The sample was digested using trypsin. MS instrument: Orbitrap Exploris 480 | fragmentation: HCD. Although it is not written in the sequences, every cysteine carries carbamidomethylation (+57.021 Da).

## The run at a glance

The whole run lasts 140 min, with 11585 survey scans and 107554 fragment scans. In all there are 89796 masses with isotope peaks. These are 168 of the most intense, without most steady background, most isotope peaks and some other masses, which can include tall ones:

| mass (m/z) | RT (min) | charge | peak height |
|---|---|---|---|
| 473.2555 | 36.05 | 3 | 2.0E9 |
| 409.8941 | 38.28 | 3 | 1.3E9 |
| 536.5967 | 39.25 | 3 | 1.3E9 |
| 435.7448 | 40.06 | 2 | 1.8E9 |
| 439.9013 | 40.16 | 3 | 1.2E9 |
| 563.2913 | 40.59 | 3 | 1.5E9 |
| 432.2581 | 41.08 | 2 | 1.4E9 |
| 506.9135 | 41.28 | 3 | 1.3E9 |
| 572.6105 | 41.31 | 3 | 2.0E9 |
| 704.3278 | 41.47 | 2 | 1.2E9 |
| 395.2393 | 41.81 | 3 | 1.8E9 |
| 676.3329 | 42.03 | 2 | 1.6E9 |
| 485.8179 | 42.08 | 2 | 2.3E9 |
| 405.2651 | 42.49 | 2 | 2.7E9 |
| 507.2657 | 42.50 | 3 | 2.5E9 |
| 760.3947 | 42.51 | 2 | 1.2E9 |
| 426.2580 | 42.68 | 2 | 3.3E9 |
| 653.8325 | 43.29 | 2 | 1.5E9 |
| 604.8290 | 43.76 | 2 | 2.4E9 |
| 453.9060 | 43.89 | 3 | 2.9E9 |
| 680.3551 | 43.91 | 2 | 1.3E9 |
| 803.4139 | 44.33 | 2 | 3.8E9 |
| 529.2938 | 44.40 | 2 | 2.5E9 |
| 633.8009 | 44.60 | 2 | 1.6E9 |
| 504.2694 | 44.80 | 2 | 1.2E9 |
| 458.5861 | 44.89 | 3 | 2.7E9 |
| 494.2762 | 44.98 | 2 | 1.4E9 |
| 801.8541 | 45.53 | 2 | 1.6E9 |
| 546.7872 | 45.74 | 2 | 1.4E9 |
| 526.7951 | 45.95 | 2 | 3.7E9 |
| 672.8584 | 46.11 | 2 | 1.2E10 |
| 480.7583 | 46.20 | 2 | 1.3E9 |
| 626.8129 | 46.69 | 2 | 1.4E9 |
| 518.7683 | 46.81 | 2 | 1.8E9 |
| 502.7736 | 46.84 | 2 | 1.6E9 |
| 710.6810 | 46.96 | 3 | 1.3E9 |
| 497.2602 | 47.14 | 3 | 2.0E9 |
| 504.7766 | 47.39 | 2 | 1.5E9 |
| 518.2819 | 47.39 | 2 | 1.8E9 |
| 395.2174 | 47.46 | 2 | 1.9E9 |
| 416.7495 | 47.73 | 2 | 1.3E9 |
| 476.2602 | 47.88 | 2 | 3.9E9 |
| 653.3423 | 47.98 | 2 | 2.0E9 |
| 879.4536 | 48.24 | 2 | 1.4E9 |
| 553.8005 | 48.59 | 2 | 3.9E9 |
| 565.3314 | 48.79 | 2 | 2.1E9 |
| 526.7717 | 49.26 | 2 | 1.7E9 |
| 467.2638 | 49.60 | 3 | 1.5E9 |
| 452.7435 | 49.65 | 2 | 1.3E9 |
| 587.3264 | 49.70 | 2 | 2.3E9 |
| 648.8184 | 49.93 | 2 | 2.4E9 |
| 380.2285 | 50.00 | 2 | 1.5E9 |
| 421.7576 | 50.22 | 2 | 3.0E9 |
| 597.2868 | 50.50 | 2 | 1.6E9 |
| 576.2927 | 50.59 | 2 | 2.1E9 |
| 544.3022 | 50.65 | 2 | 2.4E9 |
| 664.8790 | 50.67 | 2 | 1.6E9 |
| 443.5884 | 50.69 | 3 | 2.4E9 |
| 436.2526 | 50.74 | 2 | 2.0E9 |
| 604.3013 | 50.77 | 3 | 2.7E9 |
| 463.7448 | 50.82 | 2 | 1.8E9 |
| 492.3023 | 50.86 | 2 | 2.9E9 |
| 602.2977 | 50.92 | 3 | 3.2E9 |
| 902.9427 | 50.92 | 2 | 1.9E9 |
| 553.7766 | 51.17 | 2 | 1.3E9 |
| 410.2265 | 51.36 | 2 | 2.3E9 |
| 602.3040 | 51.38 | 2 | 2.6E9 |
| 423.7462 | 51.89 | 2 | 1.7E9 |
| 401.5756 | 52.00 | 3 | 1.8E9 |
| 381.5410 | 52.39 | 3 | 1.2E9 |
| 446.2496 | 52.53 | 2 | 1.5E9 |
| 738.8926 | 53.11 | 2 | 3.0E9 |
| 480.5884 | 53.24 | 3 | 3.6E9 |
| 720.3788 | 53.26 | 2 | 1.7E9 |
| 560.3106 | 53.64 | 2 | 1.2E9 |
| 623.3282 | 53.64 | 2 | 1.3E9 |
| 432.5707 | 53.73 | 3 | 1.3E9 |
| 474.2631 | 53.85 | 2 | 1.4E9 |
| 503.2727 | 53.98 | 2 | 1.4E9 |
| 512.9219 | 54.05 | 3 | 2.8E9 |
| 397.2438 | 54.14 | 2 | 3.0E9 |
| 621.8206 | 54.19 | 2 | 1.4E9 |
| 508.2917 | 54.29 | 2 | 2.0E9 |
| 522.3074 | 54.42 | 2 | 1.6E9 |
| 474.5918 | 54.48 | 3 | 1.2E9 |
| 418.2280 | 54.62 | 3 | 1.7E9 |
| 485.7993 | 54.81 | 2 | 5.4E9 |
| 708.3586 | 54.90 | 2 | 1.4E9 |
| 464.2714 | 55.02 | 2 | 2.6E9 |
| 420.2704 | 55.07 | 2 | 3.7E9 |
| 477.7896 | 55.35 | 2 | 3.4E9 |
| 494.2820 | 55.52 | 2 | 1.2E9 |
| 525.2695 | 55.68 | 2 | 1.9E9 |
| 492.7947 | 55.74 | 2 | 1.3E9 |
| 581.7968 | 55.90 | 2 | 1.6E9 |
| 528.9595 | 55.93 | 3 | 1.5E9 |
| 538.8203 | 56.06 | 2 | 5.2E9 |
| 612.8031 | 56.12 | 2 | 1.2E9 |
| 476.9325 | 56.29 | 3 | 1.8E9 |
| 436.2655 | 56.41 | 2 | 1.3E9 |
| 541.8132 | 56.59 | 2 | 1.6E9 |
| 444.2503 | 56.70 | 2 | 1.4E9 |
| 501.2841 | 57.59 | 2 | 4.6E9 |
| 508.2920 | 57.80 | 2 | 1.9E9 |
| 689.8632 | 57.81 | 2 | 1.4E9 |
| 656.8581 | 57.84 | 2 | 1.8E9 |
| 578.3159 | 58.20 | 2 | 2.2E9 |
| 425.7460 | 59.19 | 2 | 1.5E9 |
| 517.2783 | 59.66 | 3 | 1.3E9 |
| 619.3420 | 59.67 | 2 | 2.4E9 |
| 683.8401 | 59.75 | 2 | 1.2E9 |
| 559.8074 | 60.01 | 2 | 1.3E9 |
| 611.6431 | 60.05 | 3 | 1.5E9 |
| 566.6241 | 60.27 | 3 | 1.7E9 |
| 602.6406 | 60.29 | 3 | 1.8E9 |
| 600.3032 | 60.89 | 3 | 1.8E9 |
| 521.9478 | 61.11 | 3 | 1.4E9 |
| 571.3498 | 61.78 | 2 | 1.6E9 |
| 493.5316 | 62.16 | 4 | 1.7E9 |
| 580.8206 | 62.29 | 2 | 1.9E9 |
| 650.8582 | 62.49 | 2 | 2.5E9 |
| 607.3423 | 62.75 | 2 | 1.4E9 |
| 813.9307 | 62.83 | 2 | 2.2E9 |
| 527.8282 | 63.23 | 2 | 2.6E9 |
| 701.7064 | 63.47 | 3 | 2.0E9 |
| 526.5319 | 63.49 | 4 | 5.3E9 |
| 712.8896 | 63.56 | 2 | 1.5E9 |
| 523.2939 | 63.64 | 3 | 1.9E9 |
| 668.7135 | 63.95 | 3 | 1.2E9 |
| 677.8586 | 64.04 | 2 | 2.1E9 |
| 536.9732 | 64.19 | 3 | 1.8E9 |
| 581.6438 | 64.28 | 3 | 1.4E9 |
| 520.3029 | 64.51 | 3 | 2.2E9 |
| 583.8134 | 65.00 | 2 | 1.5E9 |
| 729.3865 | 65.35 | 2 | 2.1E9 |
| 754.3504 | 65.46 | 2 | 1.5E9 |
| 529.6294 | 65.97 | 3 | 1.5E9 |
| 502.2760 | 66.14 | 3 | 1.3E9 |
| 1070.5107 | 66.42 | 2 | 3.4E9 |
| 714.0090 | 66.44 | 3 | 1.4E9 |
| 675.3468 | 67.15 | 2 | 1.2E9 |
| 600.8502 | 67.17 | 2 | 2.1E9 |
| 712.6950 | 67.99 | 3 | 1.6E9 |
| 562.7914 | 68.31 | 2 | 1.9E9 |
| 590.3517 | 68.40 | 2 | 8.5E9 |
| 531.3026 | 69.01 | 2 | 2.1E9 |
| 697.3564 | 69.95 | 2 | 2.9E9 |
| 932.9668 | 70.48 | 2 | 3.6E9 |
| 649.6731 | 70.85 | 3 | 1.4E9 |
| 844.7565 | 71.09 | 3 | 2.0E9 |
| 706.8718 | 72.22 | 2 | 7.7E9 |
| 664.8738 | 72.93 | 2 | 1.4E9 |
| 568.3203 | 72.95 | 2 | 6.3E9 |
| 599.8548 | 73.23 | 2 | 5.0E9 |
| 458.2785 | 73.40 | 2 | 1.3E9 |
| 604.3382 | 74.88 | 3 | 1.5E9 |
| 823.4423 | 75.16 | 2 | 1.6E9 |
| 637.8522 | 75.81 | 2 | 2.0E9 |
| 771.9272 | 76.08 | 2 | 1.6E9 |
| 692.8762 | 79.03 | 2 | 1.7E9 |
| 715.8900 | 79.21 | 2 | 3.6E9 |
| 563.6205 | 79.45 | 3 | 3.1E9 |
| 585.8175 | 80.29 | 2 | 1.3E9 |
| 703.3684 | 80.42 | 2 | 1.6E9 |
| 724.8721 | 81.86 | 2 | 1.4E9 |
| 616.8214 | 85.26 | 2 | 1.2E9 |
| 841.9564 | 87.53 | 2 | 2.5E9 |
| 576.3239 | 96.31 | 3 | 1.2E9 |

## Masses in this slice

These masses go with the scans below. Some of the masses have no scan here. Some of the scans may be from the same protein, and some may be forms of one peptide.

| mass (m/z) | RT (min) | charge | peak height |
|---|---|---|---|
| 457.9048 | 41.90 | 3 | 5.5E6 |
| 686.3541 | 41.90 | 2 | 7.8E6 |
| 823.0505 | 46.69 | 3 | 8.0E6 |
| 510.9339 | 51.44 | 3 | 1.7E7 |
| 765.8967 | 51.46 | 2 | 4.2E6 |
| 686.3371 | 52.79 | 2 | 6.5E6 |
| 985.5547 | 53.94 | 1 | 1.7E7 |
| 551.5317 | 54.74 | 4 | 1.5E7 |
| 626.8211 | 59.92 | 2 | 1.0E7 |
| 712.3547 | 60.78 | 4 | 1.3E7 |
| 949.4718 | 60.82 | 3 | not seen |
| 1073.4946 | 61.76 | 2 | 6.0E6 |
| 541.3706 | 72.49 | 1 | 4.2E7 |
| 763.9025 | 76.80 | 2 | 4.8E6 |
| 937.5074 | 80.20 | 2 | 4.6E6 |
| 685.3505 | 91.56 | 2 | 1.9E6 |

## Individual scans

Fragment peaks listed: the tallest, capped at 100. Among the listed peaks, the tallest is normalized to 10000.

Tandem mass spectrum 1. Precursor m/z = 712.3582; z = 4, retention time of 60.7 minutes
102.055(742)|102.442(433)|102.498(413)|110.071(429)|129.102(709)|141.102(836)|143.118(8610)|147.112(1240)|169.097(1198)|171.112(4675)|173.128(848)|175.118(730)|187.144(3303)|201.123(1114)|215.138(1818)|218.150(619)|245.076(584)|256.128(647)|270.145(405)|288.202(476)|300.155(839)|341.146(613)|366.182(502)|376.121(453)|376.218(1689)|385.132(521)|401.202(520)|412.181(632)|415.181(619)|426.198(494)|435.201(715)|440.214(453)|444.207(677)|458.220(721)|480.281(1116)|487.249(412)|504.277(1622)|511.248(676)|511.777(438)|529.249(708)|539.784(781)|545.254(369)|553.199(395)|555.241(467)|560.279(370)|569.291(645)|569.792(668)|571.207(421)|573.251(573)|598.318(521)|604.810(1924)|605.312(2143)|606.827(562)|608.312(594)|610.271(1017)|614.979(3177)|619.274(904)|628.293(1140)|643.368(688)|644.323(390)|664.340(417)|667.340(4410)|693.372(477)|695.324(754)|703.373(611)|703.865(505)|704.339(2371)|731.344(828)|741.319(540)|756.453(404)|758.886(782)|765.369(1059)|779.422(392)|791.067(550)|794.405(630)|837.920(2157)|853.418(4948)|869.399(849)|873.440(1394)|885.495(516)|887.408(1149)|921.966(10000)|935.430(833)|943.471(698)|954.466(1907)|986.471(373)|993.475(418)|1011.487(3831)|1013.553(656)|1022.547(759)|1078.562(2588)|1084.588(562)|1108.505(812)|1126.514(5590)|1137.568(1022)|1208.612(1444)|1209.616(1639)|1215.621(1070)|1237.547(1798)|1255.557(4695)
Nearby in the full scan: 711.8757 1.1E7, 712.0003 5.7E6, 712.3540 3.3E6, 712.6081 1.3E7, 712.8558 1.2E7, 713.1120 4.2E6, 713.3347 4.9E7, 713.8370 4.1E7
Interpreted peaks: y1 +R at 175.118; y9 at 1078.562; y9++ at 539.784; y10 +H at 1215.621; y10++ at 608.312; y12++ +AV at 693.372; y13++ +M at 758.886; y14++ +A at 794.405; y15++ +S at 837.920; y16++ +A at 873.440; y17++ +P at 921.966; y17+++ at 614.979; y22++ at 1137.568; y23+++ +P at 791.067; b2 +VT at 201.123; b7 at 644.323; b3-H2O at 270.145; b5-H2O at 458.220; b10-H2O at 887.408; b11-H2O at 986.471; a2 at 173.128; int(PAS) at 256.128; immonium E at 102.055; immonium H at 110.071
Best hit: VTSSTPASSSVPASAMAVHPGQLIEHER
Match confidence: firm
Source protein: DNA 3'-5' helicase (DWX27_00445, A0AAQ0LQZ2, Bacteroides intestinalis)
Probably mixed in: GIEDGTWYQGTAK [z=2] - y1 at 147.112; b2 at 171.112; y2 at 218.150; b3 at 300.155; y4 at 376.218; b4 at 415.181; y5 at 504.277; b6 at 573.251; y6 at 667.340; y7 at 853.418; y8 at 954.466; y9 at 1011.487; y10 at 1126.514; y11 at 1255.557

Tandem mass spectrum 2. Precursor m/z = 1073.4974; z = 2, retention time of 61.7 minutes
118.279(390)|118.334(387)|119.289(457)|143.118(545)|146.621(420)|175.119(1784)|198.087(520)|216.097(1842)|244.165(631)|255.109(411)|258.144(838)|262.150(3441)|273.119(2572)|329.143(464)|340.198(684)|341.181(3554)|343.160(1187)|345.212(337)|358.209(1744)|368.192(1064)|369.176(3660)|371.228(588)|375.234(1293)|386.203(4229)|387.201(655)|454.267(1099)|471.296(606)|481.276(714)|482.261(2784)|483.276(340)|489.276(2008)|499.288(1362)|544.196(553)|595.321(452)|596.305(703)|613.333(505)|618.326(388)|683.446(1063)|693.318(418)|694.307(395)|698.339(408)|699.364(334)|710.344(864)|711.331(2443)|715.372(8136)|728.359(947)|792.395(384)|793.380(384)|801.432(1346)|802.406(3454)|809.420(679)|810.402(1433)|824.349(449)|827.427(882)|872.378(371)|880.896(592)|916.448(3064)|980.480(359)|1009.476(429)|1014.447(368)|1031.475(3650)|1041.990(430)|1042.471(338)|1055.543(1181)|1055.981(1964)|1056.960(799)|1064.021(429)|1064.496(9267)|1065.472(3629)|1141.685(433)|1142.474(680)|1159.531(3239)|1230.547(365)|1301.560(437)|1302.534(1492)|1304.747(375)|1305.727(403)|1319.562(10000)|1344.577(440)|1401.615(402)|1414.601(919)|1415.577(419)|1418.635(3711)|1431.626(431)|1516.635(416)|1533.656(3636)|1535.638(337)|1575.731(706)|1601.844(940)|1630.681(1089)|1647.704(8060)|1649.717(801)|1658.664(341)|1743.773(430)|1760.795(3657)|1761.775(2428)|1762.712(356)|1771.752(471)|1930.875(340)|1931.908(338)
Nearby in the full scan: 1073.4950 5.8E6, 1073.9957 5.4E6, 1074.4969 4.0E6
Interpreted peaks: y1 +R at 175.119; y2 +S at 262.150; y3 +L at 375.234; y4 +N at 489.276; y5 +E at 618.326; y6 +P at 715.372; y7 +S at 802.406; y8 +N at 916.448; y9 +D at 1031.475; y10 +Q at 1159.531; y11 +C at 1319.562; y12 +V at 1418.635; y13 +D at 1533.656; y14 +N at 1647.704; y14++ at 824.349; y15 +I at 1760.795; y15++ at 880.896; y17 +GI at 1930.875; y18++ +S at 1009.476; b2 +QS at 216.097; b3 +G at 273.119; b4 +I at 386.203; b5 +I at 499.288; b6 +N at 613.333; b7 +D at 728.359; b8 +V at 827.427; b11 +CQD at 1230.547; b12 +N at 1344.577; b13 +S at 1431.626; b16 +PEN at 1771.752; y3-NH3 at 358.209; y6-NH3 at 698.339; y9-NH3 at 1014.447; y11-H2O at 1301.560; y11-NH3 at 1302.534; y12-NH3 at 1401.615; y13-NH3 at 1516.635; y14-NH3 at 1630.681; y15-NH3 at 1743.773; y15-NH3++ at 872.378; b2-H2O at 198.087; b3-H2O at 255.109; b4-H2O at 368.192; b4-NH3 at 369.176; b5-H2O at 481.276; b5-NH3 at 482.261; b6-H2O at 595.321; b6-NH3 at 596.305; b7-H2O at 710.344; b7-NH3 at 711.331; b8-H2O at 809.420; b8-NH3 at 810.402; b13-NH3 at 1414.601; prec-H2O++ at 1064.496; int(SGI) at 258.144; int(NDV) at 329.143; int(IND) at 343.160; int(SGII) at 371.228
Best hit: QSGIINDVCQDNSPENLSR
Match confidence: firm
Source protein: DNA 3'-5' helicase (DWX27_00445, A0AAQ0LQZ2, Bacteroides intestinalis)

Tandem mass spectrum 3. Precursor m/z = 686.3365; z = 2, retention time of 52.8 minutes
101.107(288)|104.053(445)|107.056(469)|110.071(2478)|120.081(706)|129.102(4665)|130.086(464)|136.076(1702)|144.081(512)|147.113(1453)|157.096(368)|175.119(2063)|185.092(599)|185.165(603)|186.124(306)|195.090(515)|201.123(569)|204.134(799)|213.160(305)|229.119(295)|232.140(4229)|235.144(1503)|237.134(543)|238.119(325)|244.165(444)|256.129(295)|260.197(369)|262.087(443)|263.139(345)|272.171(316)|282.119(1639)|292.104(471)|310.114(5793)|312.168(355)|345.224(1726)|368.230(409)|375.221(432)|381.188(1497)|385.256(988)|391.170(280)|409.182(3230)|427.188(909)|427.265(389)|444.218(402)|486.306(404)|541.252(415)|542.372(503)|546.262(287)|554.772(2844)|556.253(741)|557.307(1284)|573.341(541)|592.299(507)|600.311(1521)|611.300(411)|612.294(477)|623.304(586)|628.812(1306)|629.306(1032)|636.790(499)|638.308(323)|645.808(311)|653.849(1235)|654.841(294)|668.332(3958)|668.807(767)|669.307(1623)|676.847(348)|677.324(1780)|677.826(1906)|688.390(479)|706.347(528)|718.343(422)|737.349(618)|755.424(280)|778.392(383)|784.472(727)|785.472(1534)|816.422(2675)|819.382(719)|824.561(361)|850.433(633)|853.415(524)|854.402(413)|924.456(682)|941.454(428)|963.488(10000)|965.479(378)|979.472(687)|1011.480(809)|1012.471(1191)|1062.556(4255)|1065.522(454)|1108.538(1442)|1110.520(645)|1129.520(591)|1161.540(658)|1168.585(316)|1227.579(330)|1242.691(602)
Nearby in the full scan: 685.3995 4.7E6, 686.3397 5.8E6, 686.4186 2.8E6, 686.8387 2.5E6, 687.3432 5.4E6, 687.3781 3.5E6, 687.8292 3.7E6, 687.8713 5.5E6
Interpreted peaks: y1 +R at 175.119; y3 +PL at 385.256; y4 +T at 486.306; y5 +S at 573.341; y7 +EN at 816.422; y8 +F at 963.488; y9 +V at 1062.556; y10++ +H at 600.311; b3 +N[+0.9840]GH at 310.114; b4 +V at 409.182; b5 +F at 556.253; y3-NH3 at 368.230; b3-H2O at 292.104; b4-H2O at 391.170; a3 at 282.119; a4 at 381.188; prec-H2O++ at 677.324; prec-NH3++ at 677.826; int(HV) at 237.134; immonium H at 110.071; immonium F at 120.081
Best hit: N[+0.9840]GHVFENSTPLR
Match confidence: firm
Source protein: Glycosyl transferase (EAJ06_09245, A0A4Q5HEX6, Bacteroides intestinalis)

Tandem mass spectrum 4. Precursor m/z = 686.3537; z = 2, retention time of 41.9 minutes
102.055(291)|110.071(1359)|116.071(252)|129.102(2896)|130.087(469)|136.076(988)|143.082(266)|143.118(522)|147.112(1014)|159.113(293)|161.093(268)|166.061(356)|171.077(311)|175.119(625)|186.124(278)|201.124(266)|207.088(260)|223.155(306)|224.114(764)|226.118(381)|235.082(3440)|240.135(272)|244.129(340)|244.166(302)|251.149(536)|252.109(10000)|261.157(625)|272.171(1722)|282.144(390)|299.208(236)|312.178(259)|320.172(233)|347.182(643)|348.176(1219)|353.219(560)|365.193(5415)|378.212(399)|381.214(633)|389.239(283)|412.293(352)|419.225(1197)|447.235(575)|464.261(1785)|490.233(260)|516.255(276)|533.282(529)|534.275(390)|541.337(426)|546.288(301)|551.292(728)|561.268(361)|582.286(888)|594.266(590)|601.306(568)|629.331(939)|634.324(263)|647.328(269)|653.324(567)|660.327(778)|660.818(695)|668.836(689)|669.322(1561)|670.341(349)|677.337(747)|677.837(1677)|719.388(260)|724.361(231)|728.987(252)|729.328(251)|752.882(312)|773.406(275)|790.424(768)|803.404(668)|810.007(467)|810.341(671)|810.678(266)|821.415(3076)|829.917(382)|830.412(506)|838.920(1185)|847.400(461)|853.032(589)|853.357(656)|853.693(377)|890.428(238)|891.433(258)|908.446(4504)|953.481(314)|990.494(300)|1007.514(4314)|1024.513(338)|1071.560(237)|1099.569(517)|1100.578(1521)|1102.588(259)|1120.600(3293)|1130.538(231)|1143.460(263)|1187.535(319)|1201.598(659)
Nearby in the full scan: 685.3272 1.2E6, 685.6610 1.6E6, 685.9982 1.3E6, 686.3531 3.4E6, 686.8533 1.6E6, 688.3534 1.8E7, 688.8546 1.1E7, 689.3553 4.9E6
Interpreted peaks: y1 +K at 147.112; y2 +N at 261.157; y4 +AS at 419.225; y5 +Y at 582.286; y6 +A at 653.324; y7 +A at 724.361; y8 +P at 821.415; y9 +S at 908.446; y10 +V at 1007.514; y11 +L at 1120.600; y12++ +H at 629.331; b2 +NH at 252.109; b3 +L at 365.193; b4 +V at 464.261; b5 +S at 551.292; b7 +PA at 719.388; b8 +A at 790.424; b9 +Y at 953.481; b10 +A at 1024.513; y1-H2O at 129.102; y1-NH3 at 130.087; y2-NH3 at 244.129; y8-H2O at 803.404; y9-H2O at 890.428; y10-NH3 at 990.494; y11-H2O at 1102.588; b2-NH3 at 235.082; b3-H2O at 347.182; b4-NH3 at 447.235; b5-H2O at 533.282; a2 at 224.114; prec-NH3++ at 677.837; int(AA) at 143.082; int(HL-CO) at 223.155; int(PAA) at 240.135; int(HL) at 251.149; int(PAAYAS) at 561.268; immonium H at 110.071; immonium Y at 136.076; y9-H2O isotope at 891.433
Best hit: NHLVSPAAYASNK
Match confidence: firm
Source protein: DNA 3'-5' helicase (DWX27_00445, A0AAQ0LQZ2, Bacteroides intestinalis)

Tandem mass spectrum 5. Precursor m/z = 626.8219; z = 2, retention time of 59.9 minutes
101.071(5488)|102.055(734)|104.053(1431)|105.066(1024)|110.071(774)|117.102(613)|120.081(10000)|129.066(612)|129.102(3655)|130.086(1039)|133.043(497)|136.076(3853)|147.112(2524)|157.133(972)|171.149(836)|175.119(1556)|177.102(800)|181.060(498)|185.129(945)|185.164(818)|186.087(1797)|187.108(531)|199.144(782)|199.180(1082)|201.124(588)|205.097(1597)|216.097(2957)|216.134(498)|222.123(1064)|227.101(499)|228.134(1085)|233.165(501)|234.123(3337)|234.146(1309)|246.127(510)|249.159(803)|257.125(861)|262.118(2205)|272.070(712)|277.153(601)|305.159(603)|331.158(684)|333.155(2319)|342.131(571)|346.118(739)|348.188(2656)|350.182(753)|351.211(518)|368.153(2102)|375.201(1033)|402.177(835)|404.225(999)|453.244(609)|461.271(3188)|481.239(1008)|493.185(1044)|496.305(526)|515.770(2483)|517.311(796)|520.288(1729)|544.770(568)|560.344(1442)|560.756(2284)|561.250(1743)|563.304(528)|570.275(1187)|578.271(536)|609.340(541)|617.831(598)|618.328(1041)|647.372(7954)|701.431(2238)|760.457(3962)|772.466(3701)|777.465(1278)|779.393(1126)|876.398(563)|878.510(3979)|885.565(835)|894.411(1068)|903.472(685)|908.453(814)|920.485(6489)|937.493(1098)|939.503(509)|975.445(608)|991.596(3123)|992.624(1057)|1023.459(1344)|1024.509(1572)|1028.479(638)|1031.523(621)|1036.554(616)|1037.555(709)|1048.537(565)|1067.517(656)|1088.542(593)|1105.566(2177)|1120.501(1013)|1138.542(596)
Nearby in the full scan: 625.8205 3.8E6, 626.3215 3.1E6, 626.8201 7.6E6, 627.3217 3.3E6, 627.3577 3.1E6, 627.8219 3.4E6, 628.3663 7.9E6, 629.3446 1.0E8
Interpreted peaks: y1 +K at 147.112; y2 +S at 234.146; y3 +N at 348.188; y4 +L at 461.271; y5 +V at 560.344; y6 +S at 647.372; y7 +I at 760.457; y8 +C at 920.485; y9 +Q at 1048.537; y10 +G at 1105.566; b2 +FG at 205.097; b3 +Q at 333.155; b4 +C at 493.185; y1-H2O at 129.102; y1-NH3 at 130.086; y2-H2O at 216.134; y3-NH3 at 331.158; y9-NH3 at 1031.523; y9-H2O++ at 515.770; y10-NH3 at 1088.542; y10-NH3++ at 544.770; a2 at 177.102; a3 at 305.159; int(GQC) at 346.118; int(QCI) at 402.177; immonium Q at 101.071; immonium F at 120.081; immonium C(cam) at 133.043
Best hit: FGQCISVLNSK
Match confidence: firm
Source protein: Glycosyl transferase (EAJ06_09245, A0A4Q5HEX6, Bacteroides intestinalis)
Probably mixed in: NFLTTIRPYK [z=2] - b2 at 262.118; b3 at 375.201; y6 at 777.465; y7 at 878.510; y8 at 991.596

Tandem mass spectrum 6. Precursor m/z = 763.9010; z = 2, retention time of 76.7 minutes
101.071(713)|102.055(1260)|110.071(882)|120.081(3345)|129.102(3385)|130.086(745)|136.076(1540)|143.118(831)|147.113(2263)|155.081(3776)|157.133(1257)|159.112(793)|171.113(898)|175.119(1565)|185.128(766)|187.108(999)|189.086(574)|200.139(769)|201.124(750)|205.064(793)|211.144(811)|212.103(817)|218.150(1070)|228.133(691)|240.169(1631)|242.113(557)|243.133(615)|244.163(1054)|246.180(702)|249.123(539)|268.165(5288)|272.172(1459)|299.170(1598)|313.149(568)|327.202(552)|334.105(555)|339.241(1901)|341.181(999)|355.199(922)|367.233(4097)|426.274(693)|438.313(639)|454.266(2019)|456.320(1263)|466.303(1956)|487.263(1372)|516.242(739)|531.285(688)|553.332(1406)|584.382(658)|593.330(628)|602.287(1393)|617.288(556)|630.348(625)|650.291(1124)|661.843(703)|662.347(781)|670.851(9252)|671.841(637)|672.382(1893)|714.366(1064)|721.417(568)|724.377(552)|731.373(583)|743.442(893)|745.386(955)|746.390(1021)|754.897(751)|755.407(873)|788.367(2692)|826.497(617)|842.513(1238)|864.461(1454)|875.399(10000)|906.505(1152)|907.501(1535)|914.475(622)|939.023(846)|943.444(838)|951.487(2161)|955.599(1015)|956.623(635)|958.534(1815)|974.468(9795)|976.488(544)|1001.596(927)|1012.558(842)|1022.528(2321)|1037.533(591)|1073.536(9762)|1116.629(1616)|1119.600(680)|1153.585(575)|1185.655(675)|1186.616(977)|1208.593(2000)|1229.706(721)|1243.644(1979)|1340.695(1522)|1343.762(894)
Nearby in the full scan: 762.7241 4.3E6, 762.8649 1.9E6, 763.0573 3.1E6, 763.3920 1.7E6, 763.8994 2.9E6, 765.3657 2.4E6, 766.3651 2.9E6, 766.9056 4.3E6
Interpreted peaks: y1 +R at 175.119; y2 +P at 272.172; y4 +NT at 487.263; y5 +D at 602.287; y6 +W at 788.367; y7 +S at 875.399; y8 +V at 974.468; y9 +V at 1073.536; y10 +I at 1186.616; y11 +G at 1243.644; y12 +P at 1340.695; y12++ at 670.851; y13++ +S at 714.366; b2 +VS at 187.108; b4 +PG at 341.181; b5 +I at 454.266; b6 +V at 553.332; y12-H2O++ at 661.843; b8-H2O at 721.417; b9-H2O at 907.501; b10-H2O at 1022.528; a2 at 159.112; prec-H2O++ at 754.897; int(GI-CO) at 143.118; int(PG) at 155.081; int(GI) at 171.113; int(SPG) at 242.113; int(PGI) at 268.165; int(NTP) at 313.149; int(SPGI) at 355.199; int(PGIV) at 367.233; int(PGIVV) at 466.303; y12-H2O++ isotope at 662.347
Best hit: VSPGIVVSWDNTPR
Match confidence: firm
Source protein: Glycosyl transferase (EAJ06_09245, A0A4Q5HEX6, Bacteroides intestinalis)
Probably mixed in: AINLDTIQKLAEAK [z=2] - y1 at 147.113; b2 at 185.128; y2 at 218.150; b3 at 299.170; y9 at 1001.596; y10 at 1116.629; y11 at 1229.706

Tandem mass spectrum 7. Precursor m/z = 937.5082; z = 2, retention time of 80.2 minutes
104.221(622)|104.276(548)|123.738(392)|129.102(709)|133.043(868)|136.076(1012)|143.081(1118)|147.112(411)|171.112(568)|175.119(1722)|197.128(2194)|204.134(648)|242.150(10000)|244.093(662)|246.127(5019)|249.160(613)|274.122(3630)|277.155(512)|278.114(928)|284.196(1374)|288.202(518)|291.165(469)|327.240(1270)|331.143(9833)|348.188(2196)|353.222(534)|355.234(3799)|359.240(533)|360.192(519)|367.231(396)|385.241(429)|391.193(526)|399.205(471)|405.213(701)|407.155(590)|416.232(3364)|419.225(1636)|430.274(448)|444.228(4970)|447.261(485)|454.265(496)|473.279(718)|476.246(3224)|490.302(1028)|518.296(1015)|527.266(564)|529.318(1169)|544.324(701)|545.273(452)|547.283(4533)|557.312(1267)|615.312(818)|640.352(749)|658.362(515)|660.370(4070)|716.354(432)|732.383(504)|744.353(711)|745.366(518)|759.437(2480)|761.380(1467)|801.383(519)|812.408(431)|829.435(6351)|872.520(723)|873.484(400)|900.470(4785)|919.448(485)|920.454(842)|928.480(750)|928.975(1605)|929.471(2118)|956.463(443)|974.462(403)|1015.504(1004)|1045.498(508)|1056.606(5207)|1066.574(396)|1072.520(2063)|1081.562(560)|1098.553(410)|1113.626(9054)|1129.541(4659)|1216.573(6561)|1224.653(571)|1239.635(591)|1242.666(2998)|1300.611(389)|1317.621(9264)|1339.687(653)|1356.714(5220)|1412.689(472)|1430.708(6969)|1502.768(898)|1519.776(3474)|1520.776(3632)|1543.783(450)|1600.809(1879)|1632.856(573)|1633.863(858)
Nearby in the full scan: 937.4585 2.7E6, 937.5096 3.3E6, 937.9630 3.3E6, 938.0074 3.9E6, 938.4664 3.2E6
Interpreted peaks: y1 +K at 147.112; y2 +G at 204.134; y3 +S at 291.165; y4 +G at 348.188; y5 +A at 419.225; y6 +G at 476.246; y7 +A at 547.283; y8 +I at 660.370; y9 +V at 759.437; y10 +L at 872.520; y12 +PS at 1056.606; y13 +G at 1113.626; y13++ at 557.312; y14 +E at 1242.666; y15 +N at 1356.714; y16 +Y at 1519.776; y17 +L at 1632.856; b2 +AA at 143.081; b3 +V at 242.150; b4 +L at 355.234; b5 +Y at 518.296; b7 +NE at 761.380; y1-H2O at 129.102; y14-H2O at 1224.653; y15-NH3 at 1339.687; b6-NH3 at 615.312; b7-NH3 at 744.353; b8-NH3 at 801.383; b11-NH3 at 1098.553; a4 at 327.240; a5 at 490.302; int(AVL) at 284.196; int(YNE) at 407.155; int(AVLY) at 447.261; immonium Y at 136.076; y16 isotope at 1520.776; y17 isotope at 1633.863
Best hit: AAVLYNEGPSLVIAGAGSGK
Match confidence: firm
Source protein: DNA 3'-5' helicase (DWX27_00445, A0AAQ0LQZ2, Bacteroides intestinalis)
Probably mixed in: CIGILTSGGDAPGMNAAIR [z=2] - y1 at 175.119; b2 at 274.122; y2 at 288.202; b3 at 331.143; y3 at 359.240; y4 at 430.274; b4 at 444.228; b6 at 658.362; y7 at 732.383; y8 at 829.435; y9 at 900.470; b10 at 974.462; y10 at 1015.504; b11 at 1045.498; y11 at 1072.520; y12 at 1129.541; y13 at 1216.573; y14 at 1317.621; y15 at 1430.708; y16 at 1543.783; y17 at 1600.809

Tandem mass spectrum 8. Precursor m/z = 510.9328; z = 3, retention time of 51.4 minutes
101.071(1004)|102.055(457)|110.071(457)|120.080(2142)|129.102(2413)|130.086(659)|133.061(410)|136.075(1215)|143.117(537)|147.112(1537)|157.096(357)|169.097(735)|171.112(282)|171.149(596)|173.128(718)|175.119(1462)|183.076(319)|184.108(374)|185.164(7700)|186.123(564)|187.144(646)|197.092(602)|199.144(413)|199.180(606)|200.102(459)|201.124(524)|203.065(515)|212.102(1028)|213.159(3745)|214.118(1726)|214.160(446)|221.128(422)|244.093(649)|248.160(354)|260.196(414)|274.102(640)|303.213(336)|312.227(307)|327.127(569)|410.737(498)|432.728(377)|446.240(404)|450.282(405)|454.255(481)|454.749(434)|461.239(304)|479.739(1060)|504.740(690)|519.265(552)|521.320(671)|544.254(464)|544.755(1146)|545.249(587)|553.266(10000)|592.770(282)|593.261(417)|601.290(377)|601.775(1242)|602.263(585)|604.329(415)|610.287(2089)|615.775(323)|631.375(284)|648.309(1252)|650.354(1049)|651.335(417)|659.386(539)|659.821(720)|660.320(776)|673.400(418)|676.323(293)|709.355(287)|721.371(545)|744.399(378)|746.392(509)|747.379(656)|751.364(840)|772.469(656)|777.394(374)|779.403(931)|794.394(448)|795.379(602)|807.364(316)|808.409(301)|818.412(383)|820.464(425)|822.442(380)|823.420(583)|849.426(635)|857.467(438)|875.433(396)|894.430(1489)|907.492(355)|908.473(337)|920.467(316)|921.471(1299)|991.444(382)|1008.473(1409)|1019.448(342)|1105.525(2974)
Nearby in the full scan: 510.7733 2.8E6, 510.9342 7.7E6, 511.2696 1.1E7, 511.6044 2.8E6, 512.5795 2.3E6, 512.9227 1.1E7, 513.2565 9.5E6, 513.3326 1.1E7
Interpreted peaks: y1 +R at 175.119; y2 +K at 303.213; y3 +F at 450.282; y4 +A at 521.320; y5 +E at 650.354; y6 +E at 779.403; y7 +D at 894.430; y8 +N at 1008.473; y8++ at 504.740; y9 +P at 1105.525; y9++ at 553.266; y10++ +N at 610.287; y11++ +V at 659.821; y12++ +V at 709.355; b2 +LV at 213.159; b3 +V at 312.227; y8-NH3 at 991.444; y9-NH3++ at 544.755; y10-NH3++ at 601.775; a2 at 185.164; int(VV-CO) at 171.149; int(NP-CO) at 184.108; int(VN-CO) at 186.123; int(VV) at 199.144; int(NP) at 212.102; int(VN) at 214.118; int(PND) at 327.127; immonium E at 102.055; immonium F at 120.080; b2 isotope at 214.160; y11++ isotope at 660.320
Best hit: LVVNPNDEEAFKR
Match confidence: firm
Source protein: DNA 3'-5' helicase (DWX27_00445, A0AAQ0LQZ2, Bacteroides intestinalis)

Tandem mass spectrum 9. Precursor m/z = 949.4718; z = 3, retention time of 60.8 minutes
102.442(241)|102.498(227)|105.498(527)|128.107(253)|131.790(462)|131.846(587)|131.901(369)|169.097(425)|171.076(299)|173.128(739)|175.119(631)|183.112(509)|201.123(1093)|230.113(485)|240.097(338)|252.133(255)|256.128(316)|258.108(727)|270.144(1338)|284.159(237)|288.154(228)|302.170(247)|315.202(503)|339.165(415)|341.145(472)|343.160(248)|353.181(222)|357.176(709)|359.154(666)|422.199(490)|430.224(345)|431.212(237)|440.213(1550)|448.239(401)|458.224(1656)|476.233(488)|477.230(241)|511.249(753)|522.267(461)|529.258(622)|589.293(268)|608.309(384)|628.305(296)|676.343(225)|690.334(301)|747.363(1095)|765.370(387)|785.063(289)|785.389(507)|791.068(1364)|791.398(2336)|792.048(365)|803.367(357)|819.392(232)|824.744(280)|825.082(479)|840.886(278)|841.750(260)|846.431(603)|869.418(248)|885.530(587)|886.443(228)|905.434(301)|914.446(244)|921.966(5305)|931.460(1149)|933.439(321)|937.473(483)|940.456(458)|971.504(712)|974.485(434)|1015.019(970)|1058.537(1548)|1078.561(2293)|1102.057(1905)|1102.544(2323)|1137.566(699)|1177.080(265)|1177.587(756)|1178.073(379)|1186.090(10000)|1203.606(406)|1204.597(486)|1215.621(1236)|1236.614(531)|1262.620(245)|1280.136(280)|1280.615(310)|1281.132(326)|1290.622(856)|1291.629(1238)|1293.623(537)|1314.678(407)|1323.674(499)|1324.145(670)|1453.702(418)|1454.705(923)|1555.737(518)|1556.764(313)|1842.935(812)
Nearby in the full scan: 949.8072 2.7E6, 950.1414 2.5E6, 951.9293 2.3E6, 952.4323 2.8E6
The same neutral mass as scan 1, at another charge and at about the same time. Recurring here: that scan's b2, y1, y9, y10, y10++, y17++ and y22++.
Interpreted peaks: y1 +R at 175.119; y9 at 1078.561; y10 +H at 1215.621; y10++ at 608.309; y11 +V at 1314.678; y17 at 1842.935; y17++ at 921.966; y18++ +V at 971.504; y19++ +S at 1015.019; y20++ +S at 1058.537; y21++ +S at 1102.057; y22++ +A at 1137.566; y23++ +P at 1186.090; y24++ +T at 1236.614; y25++ +S at 1280.136; y26++ +S at 1323.674; b2 +VT at 201.123; b3 +S at 288.154; b5 +ST at 476.233; b10 at 905.434; b20++ at 933.439; b25++ at 1203.606; y14-H2O++ at 785.389; y23-H2O++ at 1177.080; y23-NH3++ at 1177.587; b2-H2O at 183.112; b3-H2O at 270.144; b4-H2O at 357.176; b5-H2O at 458.224; a2 at 173.128; a5 at 448.239; int(PA) at 169.097; int(PAS) at 256.128; int(SVP) at 284.159; int(PASS) at 343.160; int(PASSSV) at 529.258
Best hit: VTSSTPASSSVPASAMAVHPGQLIEHER
Match confidence: firm
Source protein: DNA 3'-5' helicase (DWX27_00445, A0AAQ0LQZ2, Bacteroides intestinalis)
Probably mixed in: AASLTYSTQQVGGDELTR [z=2] - b3 at 230.113; y7 at 747.363; y8 at 846.431; y9 at 974.485; y10 at 1102.544; y12 at 1290.622

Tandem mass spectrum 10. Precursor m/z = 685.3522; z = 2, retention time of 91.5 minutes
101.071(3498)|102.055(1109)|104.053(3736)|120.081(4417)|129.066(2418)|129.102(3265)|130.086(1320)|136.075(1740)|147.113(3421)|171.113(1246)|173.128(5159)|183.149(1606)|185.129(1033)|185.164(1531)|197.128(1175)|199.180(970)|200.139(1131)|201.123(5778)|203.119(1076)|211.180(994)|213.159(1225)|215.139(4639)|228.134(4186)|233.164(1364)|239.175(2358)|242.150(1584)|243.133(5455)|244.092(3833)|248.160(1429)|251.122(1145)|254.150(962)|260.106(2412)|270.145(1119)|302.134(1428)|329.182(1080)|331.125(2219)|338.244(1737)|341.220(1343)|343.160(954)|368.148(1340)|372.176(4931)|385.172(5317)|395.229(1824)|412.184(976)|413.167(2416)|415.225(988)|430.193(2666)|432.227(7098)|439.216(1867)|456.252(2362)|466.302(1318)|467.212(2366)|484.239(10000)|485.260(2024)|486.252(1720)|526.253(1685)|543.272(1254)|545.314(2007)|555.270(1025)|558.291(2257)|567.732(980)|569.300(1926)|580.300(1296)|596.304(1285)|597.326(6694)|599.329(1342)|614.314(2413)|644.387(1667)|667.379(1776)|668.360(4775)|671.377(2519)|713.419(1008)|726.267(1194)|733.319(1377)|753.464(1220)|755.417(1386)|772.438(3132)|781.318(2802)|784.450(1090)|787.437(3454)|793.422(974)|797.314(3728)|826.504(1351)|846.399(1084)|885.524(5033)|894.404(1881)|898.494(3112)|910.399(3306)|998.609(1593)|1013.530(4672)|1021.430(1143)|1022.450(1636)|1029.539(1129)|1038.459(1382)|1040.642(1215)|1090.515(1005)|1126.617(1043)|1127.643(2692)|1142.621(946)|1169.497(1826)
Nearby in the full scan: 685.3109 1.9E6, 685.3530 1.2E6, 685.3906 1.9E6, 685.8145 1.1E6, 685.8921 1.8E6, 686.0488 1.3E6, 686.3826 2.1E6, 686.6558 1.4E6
Interpreted peaks: y1 +K at 147.113; y2 +T at 248.160; y3 +F at 395.229; y4 +Y at 558.291; y5 +L at 671.377; y7 +NI at 898.494; y8 +D at 1013.530; y9 +I at 1126.617; b2 +GA at 129.066; b3 +D at 244.092; y1-H2O at 129.102; y1-NH3 at 130.086; a2 at 101.071; immonium F at 120.081; immonium Y at 136.075
Best hit: GADIDNILYFTK
Match confidence: firm
Source protein: DNA 3'-5' helicase (DWX27_00445, A0AAQ0LQZ2, Bacteroides intestinalis)
Probably mixed in: LEEIIQVLPGMK [z=2] - b2 at 243.133; b3 at 372.176; y4 at 432.227; b4 at 485.260; y5 at 545.314; y7 at 772.438; y8 at 885.524; y9 at 998.609; y10 at 1127.643

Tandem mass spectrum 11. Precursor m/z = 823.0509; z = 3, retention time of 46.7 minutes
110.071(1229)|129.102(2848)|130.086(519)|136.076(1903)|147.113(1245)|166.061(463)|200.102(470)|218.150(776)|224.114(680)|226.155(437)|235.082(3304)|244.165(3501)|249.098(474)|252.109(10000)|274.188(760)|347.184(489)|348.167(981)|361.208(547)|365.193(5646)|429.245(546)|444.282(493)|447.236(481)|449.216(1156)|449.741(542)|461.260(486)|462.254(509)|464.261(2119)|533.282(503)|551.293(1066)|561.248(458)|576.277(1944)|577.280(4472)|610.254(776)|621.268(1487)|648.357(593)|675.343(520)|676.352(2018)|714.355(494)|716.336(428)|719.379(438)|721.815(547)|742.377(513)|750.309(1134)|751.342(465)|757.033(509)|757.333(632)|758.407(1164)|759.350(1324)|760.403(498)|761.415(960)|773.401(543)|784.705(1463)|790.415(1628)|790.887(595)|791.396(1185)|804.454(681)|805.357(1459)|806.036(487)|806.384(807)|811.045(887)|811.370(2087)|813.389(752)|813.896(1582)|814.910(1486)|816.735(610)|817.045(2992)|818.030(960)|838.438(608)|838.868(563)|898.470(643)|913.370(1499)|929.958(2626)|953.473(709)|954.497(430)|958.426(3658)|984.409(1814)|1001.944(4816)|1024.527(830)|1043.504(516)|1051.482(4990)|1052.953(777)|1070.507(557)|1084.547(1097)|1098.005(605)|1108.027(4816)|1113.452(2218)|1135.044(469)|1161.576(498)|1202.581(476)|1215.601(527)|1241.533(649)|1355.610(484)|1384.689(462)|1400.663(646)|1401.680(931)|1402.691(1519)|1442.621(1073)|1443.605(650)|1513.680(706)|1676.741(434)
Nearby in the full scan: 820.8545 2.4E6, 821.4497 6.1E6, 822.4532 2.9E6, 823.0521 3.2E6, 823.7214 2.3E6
Interpreted peaks: y1 +K at 147.113; y2 +A at 218.150; y4 +CA at 449.216; y6 +GD at 621.268; y7 +E at 750.309; y8 +Y at 913.370; y9 +A at 984.409; y10 +E at 1113.452; y11 +K at 1241.533; y13 +SN at 1442.621; y13++ at 721.815; y14 +A at 1513.680; y14++ at 757.333; y15 +Y at 1676.741; y15++ at 838.868; y18++ +PAA at 958.426; y19++ +S at 1001.944; y20++ +V at 1051.482; y21++ +L at 1108.027; y22+++ +H at 784.705; b2 +NH at 252.109; b3 +L at 365.193; b4 +V at 464.261; b5 +S at 551.293; b7 +PA at 719.379; b8 +A at 790.415; b9 +Y at 953.473; b10 +A at 1024.527; y1-H2O at 129.102; y1-NH3 at 130.086; b2-NH3 at 235.082; b3-H2O at 347.184; b3-NH3 at 348.167; b4-NH3 at 447.236; b5-H2O at 533.282; b8-NH3 at 773.401; a2 at 224.114; prec-NH3+++ at 817.045; immonium H at 110.071; immonium Y at 136.076
Best hit: NHLVSPAAYASNKEAYEGDCAAK at M+1
Match confidence: firm
Source protein: DNA 3'-5' helicase (DWX27_00445, A0AAQ0LQZ2, Bacteroides intestinalis)

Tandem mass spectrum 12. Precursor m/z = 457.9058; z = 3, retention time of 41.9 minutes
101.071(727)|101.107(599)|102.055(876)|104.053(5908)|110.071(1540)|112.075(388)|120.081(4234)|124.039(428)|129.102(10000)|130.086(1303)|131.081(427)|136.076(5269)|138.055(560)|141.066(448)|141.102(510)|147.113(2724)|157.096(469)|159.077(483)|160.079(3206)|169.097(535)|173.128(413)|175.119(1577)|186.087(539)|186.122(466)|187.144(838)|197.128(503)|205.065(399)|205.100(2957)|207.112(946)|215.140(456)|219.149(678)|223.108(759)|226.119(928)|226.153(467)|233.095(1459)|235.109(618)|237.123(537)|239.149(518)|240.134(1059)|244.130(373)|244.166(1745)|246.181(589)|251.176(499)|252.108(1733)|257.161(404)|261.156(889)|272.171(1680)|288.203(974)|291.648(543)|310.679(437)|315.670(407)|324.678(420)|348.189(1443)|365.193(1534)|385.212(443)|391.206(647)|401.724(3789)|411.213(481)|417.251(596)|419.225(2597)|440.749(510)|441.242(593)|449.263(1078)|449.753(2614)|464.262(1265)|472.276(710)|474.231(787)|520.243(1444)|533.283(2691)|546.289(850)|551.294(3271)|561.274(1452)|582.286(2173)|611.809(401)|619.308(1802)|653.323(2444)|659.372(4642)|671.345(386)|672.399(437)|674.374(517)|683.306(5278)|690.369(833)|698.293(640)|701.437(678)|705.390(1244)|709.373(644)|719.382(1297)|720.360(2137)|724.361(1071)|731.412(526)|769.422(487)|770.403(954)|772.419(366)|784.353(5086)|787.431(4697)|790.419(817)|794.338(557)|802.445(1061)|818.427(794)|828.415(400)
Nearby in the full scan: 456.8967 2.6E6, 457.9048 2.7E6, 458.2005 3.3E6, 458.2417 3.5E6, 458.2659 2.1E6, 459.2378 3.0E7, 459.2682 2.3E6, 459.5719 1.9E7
The same neutral mass as scan 4, in a different charge state and at about the same time. Shared peaks include scan 4's b7, b8, y1, y2, y4, y5, y6 and y7.
Interpreted peaks: y1 +K at 147.113; y2 +N at 261.156; y2++ at 131.081; y3 +S at 348.189; y4 +A at 419.225; y5 +Y at 582.286; y5++ at 291.648; y6 +A at 653.323; y7 +A at 724.361; y8++ +P at 411.213; b2 +NH at 252.108; b3 +L at 365.193; b4 +V at 464.262; b5 +S at 551.294; b6++ +P at 324.678; b7 +A at 719.382; b8 +A at 790.419; y1-H2O at 129.102; y1-NH3 at 130.086; y2-NH3 at 244.130; b5-H2O at 533.283; b6-H2O++ at 315.670; int(PAA) at 240.134; int(PAAYA) at 474.231; immonium K at 101.107; immonium H at 110.071; immonium Y at 136.076
Best hit: NHLVSPAAYASNK
Match confidence: firm
Source protein: DNA 3'-5' helicase (DWX27_00445, A0AAQ0LQZ2, Bacteroides intestinalis)

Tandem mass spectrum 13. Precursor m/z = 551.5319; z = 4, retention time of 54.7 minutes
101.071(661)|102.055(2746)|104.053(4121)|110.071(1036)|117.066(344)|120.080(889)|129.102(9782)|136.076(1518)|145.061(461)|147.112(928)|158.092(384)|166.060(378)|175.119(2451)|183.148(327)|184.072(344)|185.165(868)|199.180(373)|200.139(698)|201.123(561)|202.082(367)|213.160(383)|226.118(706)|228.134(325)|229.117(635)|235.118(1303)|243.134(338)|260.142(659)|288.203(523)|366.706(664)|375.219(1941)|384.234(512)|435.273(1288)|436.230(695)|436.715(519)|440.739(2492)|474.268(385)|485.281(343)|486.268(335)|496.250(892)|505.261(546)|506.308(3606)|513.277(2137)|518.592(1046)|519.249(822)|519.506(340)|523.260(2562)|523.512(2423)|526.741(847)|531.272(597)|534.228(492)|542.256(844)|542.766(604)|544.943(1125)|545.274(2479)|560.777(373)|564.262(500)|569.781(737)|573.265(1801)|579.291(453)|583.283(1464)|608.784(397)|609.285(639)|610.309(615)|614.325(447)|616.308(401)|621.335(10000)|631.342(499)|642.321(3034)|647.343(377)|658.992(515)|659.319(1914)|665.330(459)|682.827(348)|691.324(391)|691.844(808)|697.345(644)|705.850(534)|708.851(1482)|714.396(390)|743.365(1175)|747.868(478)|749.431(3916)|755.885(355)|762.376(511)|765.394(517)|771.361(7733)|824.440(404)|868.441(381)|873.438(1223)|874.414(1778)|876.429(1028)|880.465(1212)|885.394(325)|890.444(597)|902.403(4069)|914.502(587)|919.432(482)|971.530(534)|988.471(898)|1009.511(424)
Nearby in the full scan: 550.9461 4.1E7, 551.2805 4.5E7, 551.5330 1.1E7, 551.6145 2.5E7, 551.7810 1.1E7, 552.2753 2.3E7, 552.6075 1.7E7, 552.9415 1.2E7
Interpreted peaks: y1 +R at 175.119; y9++ at 526.741; y10++ +I at 583.283; y13++ +SNK at 747.868; y16++ +AGL at 868.441; y16+++ at 579.291; y19+++ +PQE at 697.345; y19++++ at 523.260; y1-NH3 at 158.092; y8-H2O at 919.432; y18-NH3++ at 988.471; a2 at 183.148; immonium Q at 101.071; immonium E at 102.055; immonium F at 120.080; y19++++ isotope at 523.512
Best hit: LPQEAGLSNKIDDESGAFRR
Match confidence: good
Source protein: DNA 3'-5' helicase (DWX27_00445, A0AAQ0LQZ2, Bacteroides intestinalis)
Probably mixed in: RINEEEMKDAFLR [z=3] - y2 at 288.203; b3 at 384.234; y3 at 435.273; y4 at 506.308; b4 at 513.277; y5 at 621.335; b5 at 642.321; y6 at 749.431; b6 at 771.361; y7 at 880.465; b7 at 902.403; y8 at 1009.511

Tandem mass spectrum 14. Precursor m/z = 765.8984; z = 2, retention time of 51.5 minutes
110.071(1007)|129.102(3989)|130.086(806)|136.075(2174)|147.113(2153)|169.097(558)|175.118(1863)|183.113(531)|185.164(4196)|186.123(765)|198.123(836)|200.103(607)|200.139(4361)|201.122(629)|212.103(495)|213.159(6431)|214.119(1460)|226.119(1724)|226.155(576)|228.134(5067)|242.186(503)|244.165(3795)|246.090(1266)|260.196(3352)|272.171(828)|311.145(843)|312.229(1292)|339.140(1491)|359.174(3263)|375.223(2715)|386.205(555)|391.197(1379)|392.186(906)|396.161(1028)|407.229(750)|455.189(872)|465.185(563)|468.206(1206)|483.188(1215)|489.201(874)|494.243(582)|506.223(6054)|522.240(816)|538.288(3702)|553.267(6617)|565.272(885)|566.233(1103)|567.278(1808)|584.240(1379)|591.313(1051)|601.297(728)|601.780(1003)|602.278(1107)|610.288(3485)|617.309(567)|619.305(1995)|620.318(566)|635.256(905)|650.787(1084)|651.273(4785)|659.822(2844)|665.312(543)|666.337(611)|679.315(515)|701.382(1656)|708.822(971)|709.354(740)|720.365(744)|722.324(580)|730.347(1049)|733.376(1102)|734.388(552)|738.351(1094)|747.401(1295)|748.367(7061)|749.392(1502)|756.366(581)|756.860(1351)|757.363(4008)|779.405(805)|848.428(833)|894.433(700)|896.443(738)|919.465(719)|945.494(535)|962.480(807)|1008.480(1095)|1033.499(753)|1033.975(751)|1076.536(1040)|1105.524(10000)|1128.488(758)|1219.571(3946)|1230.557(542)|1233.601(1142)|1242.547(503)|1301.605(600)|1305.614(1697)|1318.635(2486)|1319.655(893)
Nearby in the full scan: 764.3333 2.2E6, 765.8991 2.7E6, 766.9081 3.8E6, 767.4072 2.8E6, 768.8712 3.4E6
Same neutral mass as scan 8, at another charge and at about the same time. Recurring here: that scan's y6, y7, y8, y9, y9++, y10++, y11++ and y12++.
Interpreted peaks: y1 +R at 175.118; y6 at 779.405; y7 +D at 894.433; y8 +N at 1008.480; y9 +P at 1105.524; y9++ at 553.267; y10 +N at 1219.571; y10++ at 610.288; y11 +V at 1318.635; y11++ at 659.822; y12++ +V at 709.354; b2 +LV at 213.159; b3 +V at 312.229; y10-NH3++ at 601.780; y11-NH3 at 1301.605; b7-H2O at 734.388; a2 at 185.164; y10-NH3++ isotope at 602.278
Best hit: LVVNPNDEEAFKR
Match confidence: firm
Source protein: DNA 3'-5' helicase (DWX27_00445, A0AAQ0LQZ2, Bacteroides intestinalis)

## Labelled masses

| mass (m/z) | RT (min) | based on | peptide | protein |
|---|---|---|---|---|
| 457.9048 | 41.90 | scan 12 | NHLVSPAAYASNK | DNA 3'-5' helicase (A0AAQ0LQZ2) |
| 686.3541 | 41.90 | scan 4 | NHLVSPAAYASNK | DNA 3'-5' helicase (A0AAQ0LQZ2) |
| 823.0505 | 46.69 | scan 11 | NHLVSPAAYASNKEAYEGDCAAK at M+1 | DNA 3'-5' helicase (A0AAQ0LQZ2) |
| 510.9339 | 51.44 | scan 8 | LVVNPNDEEAFKR | DNA 3'-5' helicase (A0AAQ0LQZ2) |
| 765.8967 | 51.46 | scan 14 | LVVNPNDEEAFKR | DNA 3'-5' helicase (A0AAQ0LQZ2) |
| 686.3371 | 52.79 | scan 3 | N[+0.9840]GHVFENSTPLR | Glycosyl transferase (A0A4Q5HEX6) |
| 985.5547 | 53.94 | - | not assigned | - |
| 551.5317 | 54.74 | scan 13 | LPQEAGLSNKIDDESGAFRR | DNA 3'-5' helicase (A0AAQ0LQZ2) |
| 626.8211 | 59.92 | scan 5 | FGQCISVLNSK | Glycosyl transferase (A0A4Q5HEX6) |
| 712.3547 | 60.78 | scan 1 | VTSSTPASSSVPASAMAVHPGQLIEHER | DNA 3'-5' helicase (A0AAQ0LQZ2) |
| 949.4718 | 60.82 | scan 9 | VTSSTPASSSVPASAMAVHPGQLIEHER | DNA 3'-5' helicase (A0AAQ0LQZ2) |
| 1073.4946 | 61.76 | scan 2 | QSGIINDVCQDNSPENLSR | DNA 3'-5' helicase (A0AAQ0LQZ2) |
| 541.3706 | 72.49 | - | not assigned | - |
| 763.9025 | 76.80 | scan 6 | VSPGIVVSWDNTPR | Glycosyl transferase (A0A4Q5HEX6) |
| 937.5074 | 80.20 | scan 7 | AAVLYNEGPSLVIAGAGSGK | DNA 3'-5' helicase (A0AAQ0LQZ2) |
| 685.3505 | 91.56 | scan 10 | GADIDNILYFTK | DNA 3'-5' helicase (A0AAQ0LQZ2) |

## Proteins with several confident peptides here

- Scans 1, 2, 4, 7, 8, 9, 10, 11, 12, 13 and 14: 8 peptides of DNA 3'-5' helicase (DWX27_00445, A0AAQ0LQZ2, Bacteroides intestinalis). These scans cover residues 15-34, 150-172, 264-275, 404-416, 495-513, 654-673 and 716-743 of its 784 residues.
- Scans 3, 5 and 6: 3 peptides of Glycosyl transferase (EAJ06_09245, A0A4Q5HEX6, Bacteroides intestinalis). These scans cover residues 278-291 and 295-317 of its 357 residues.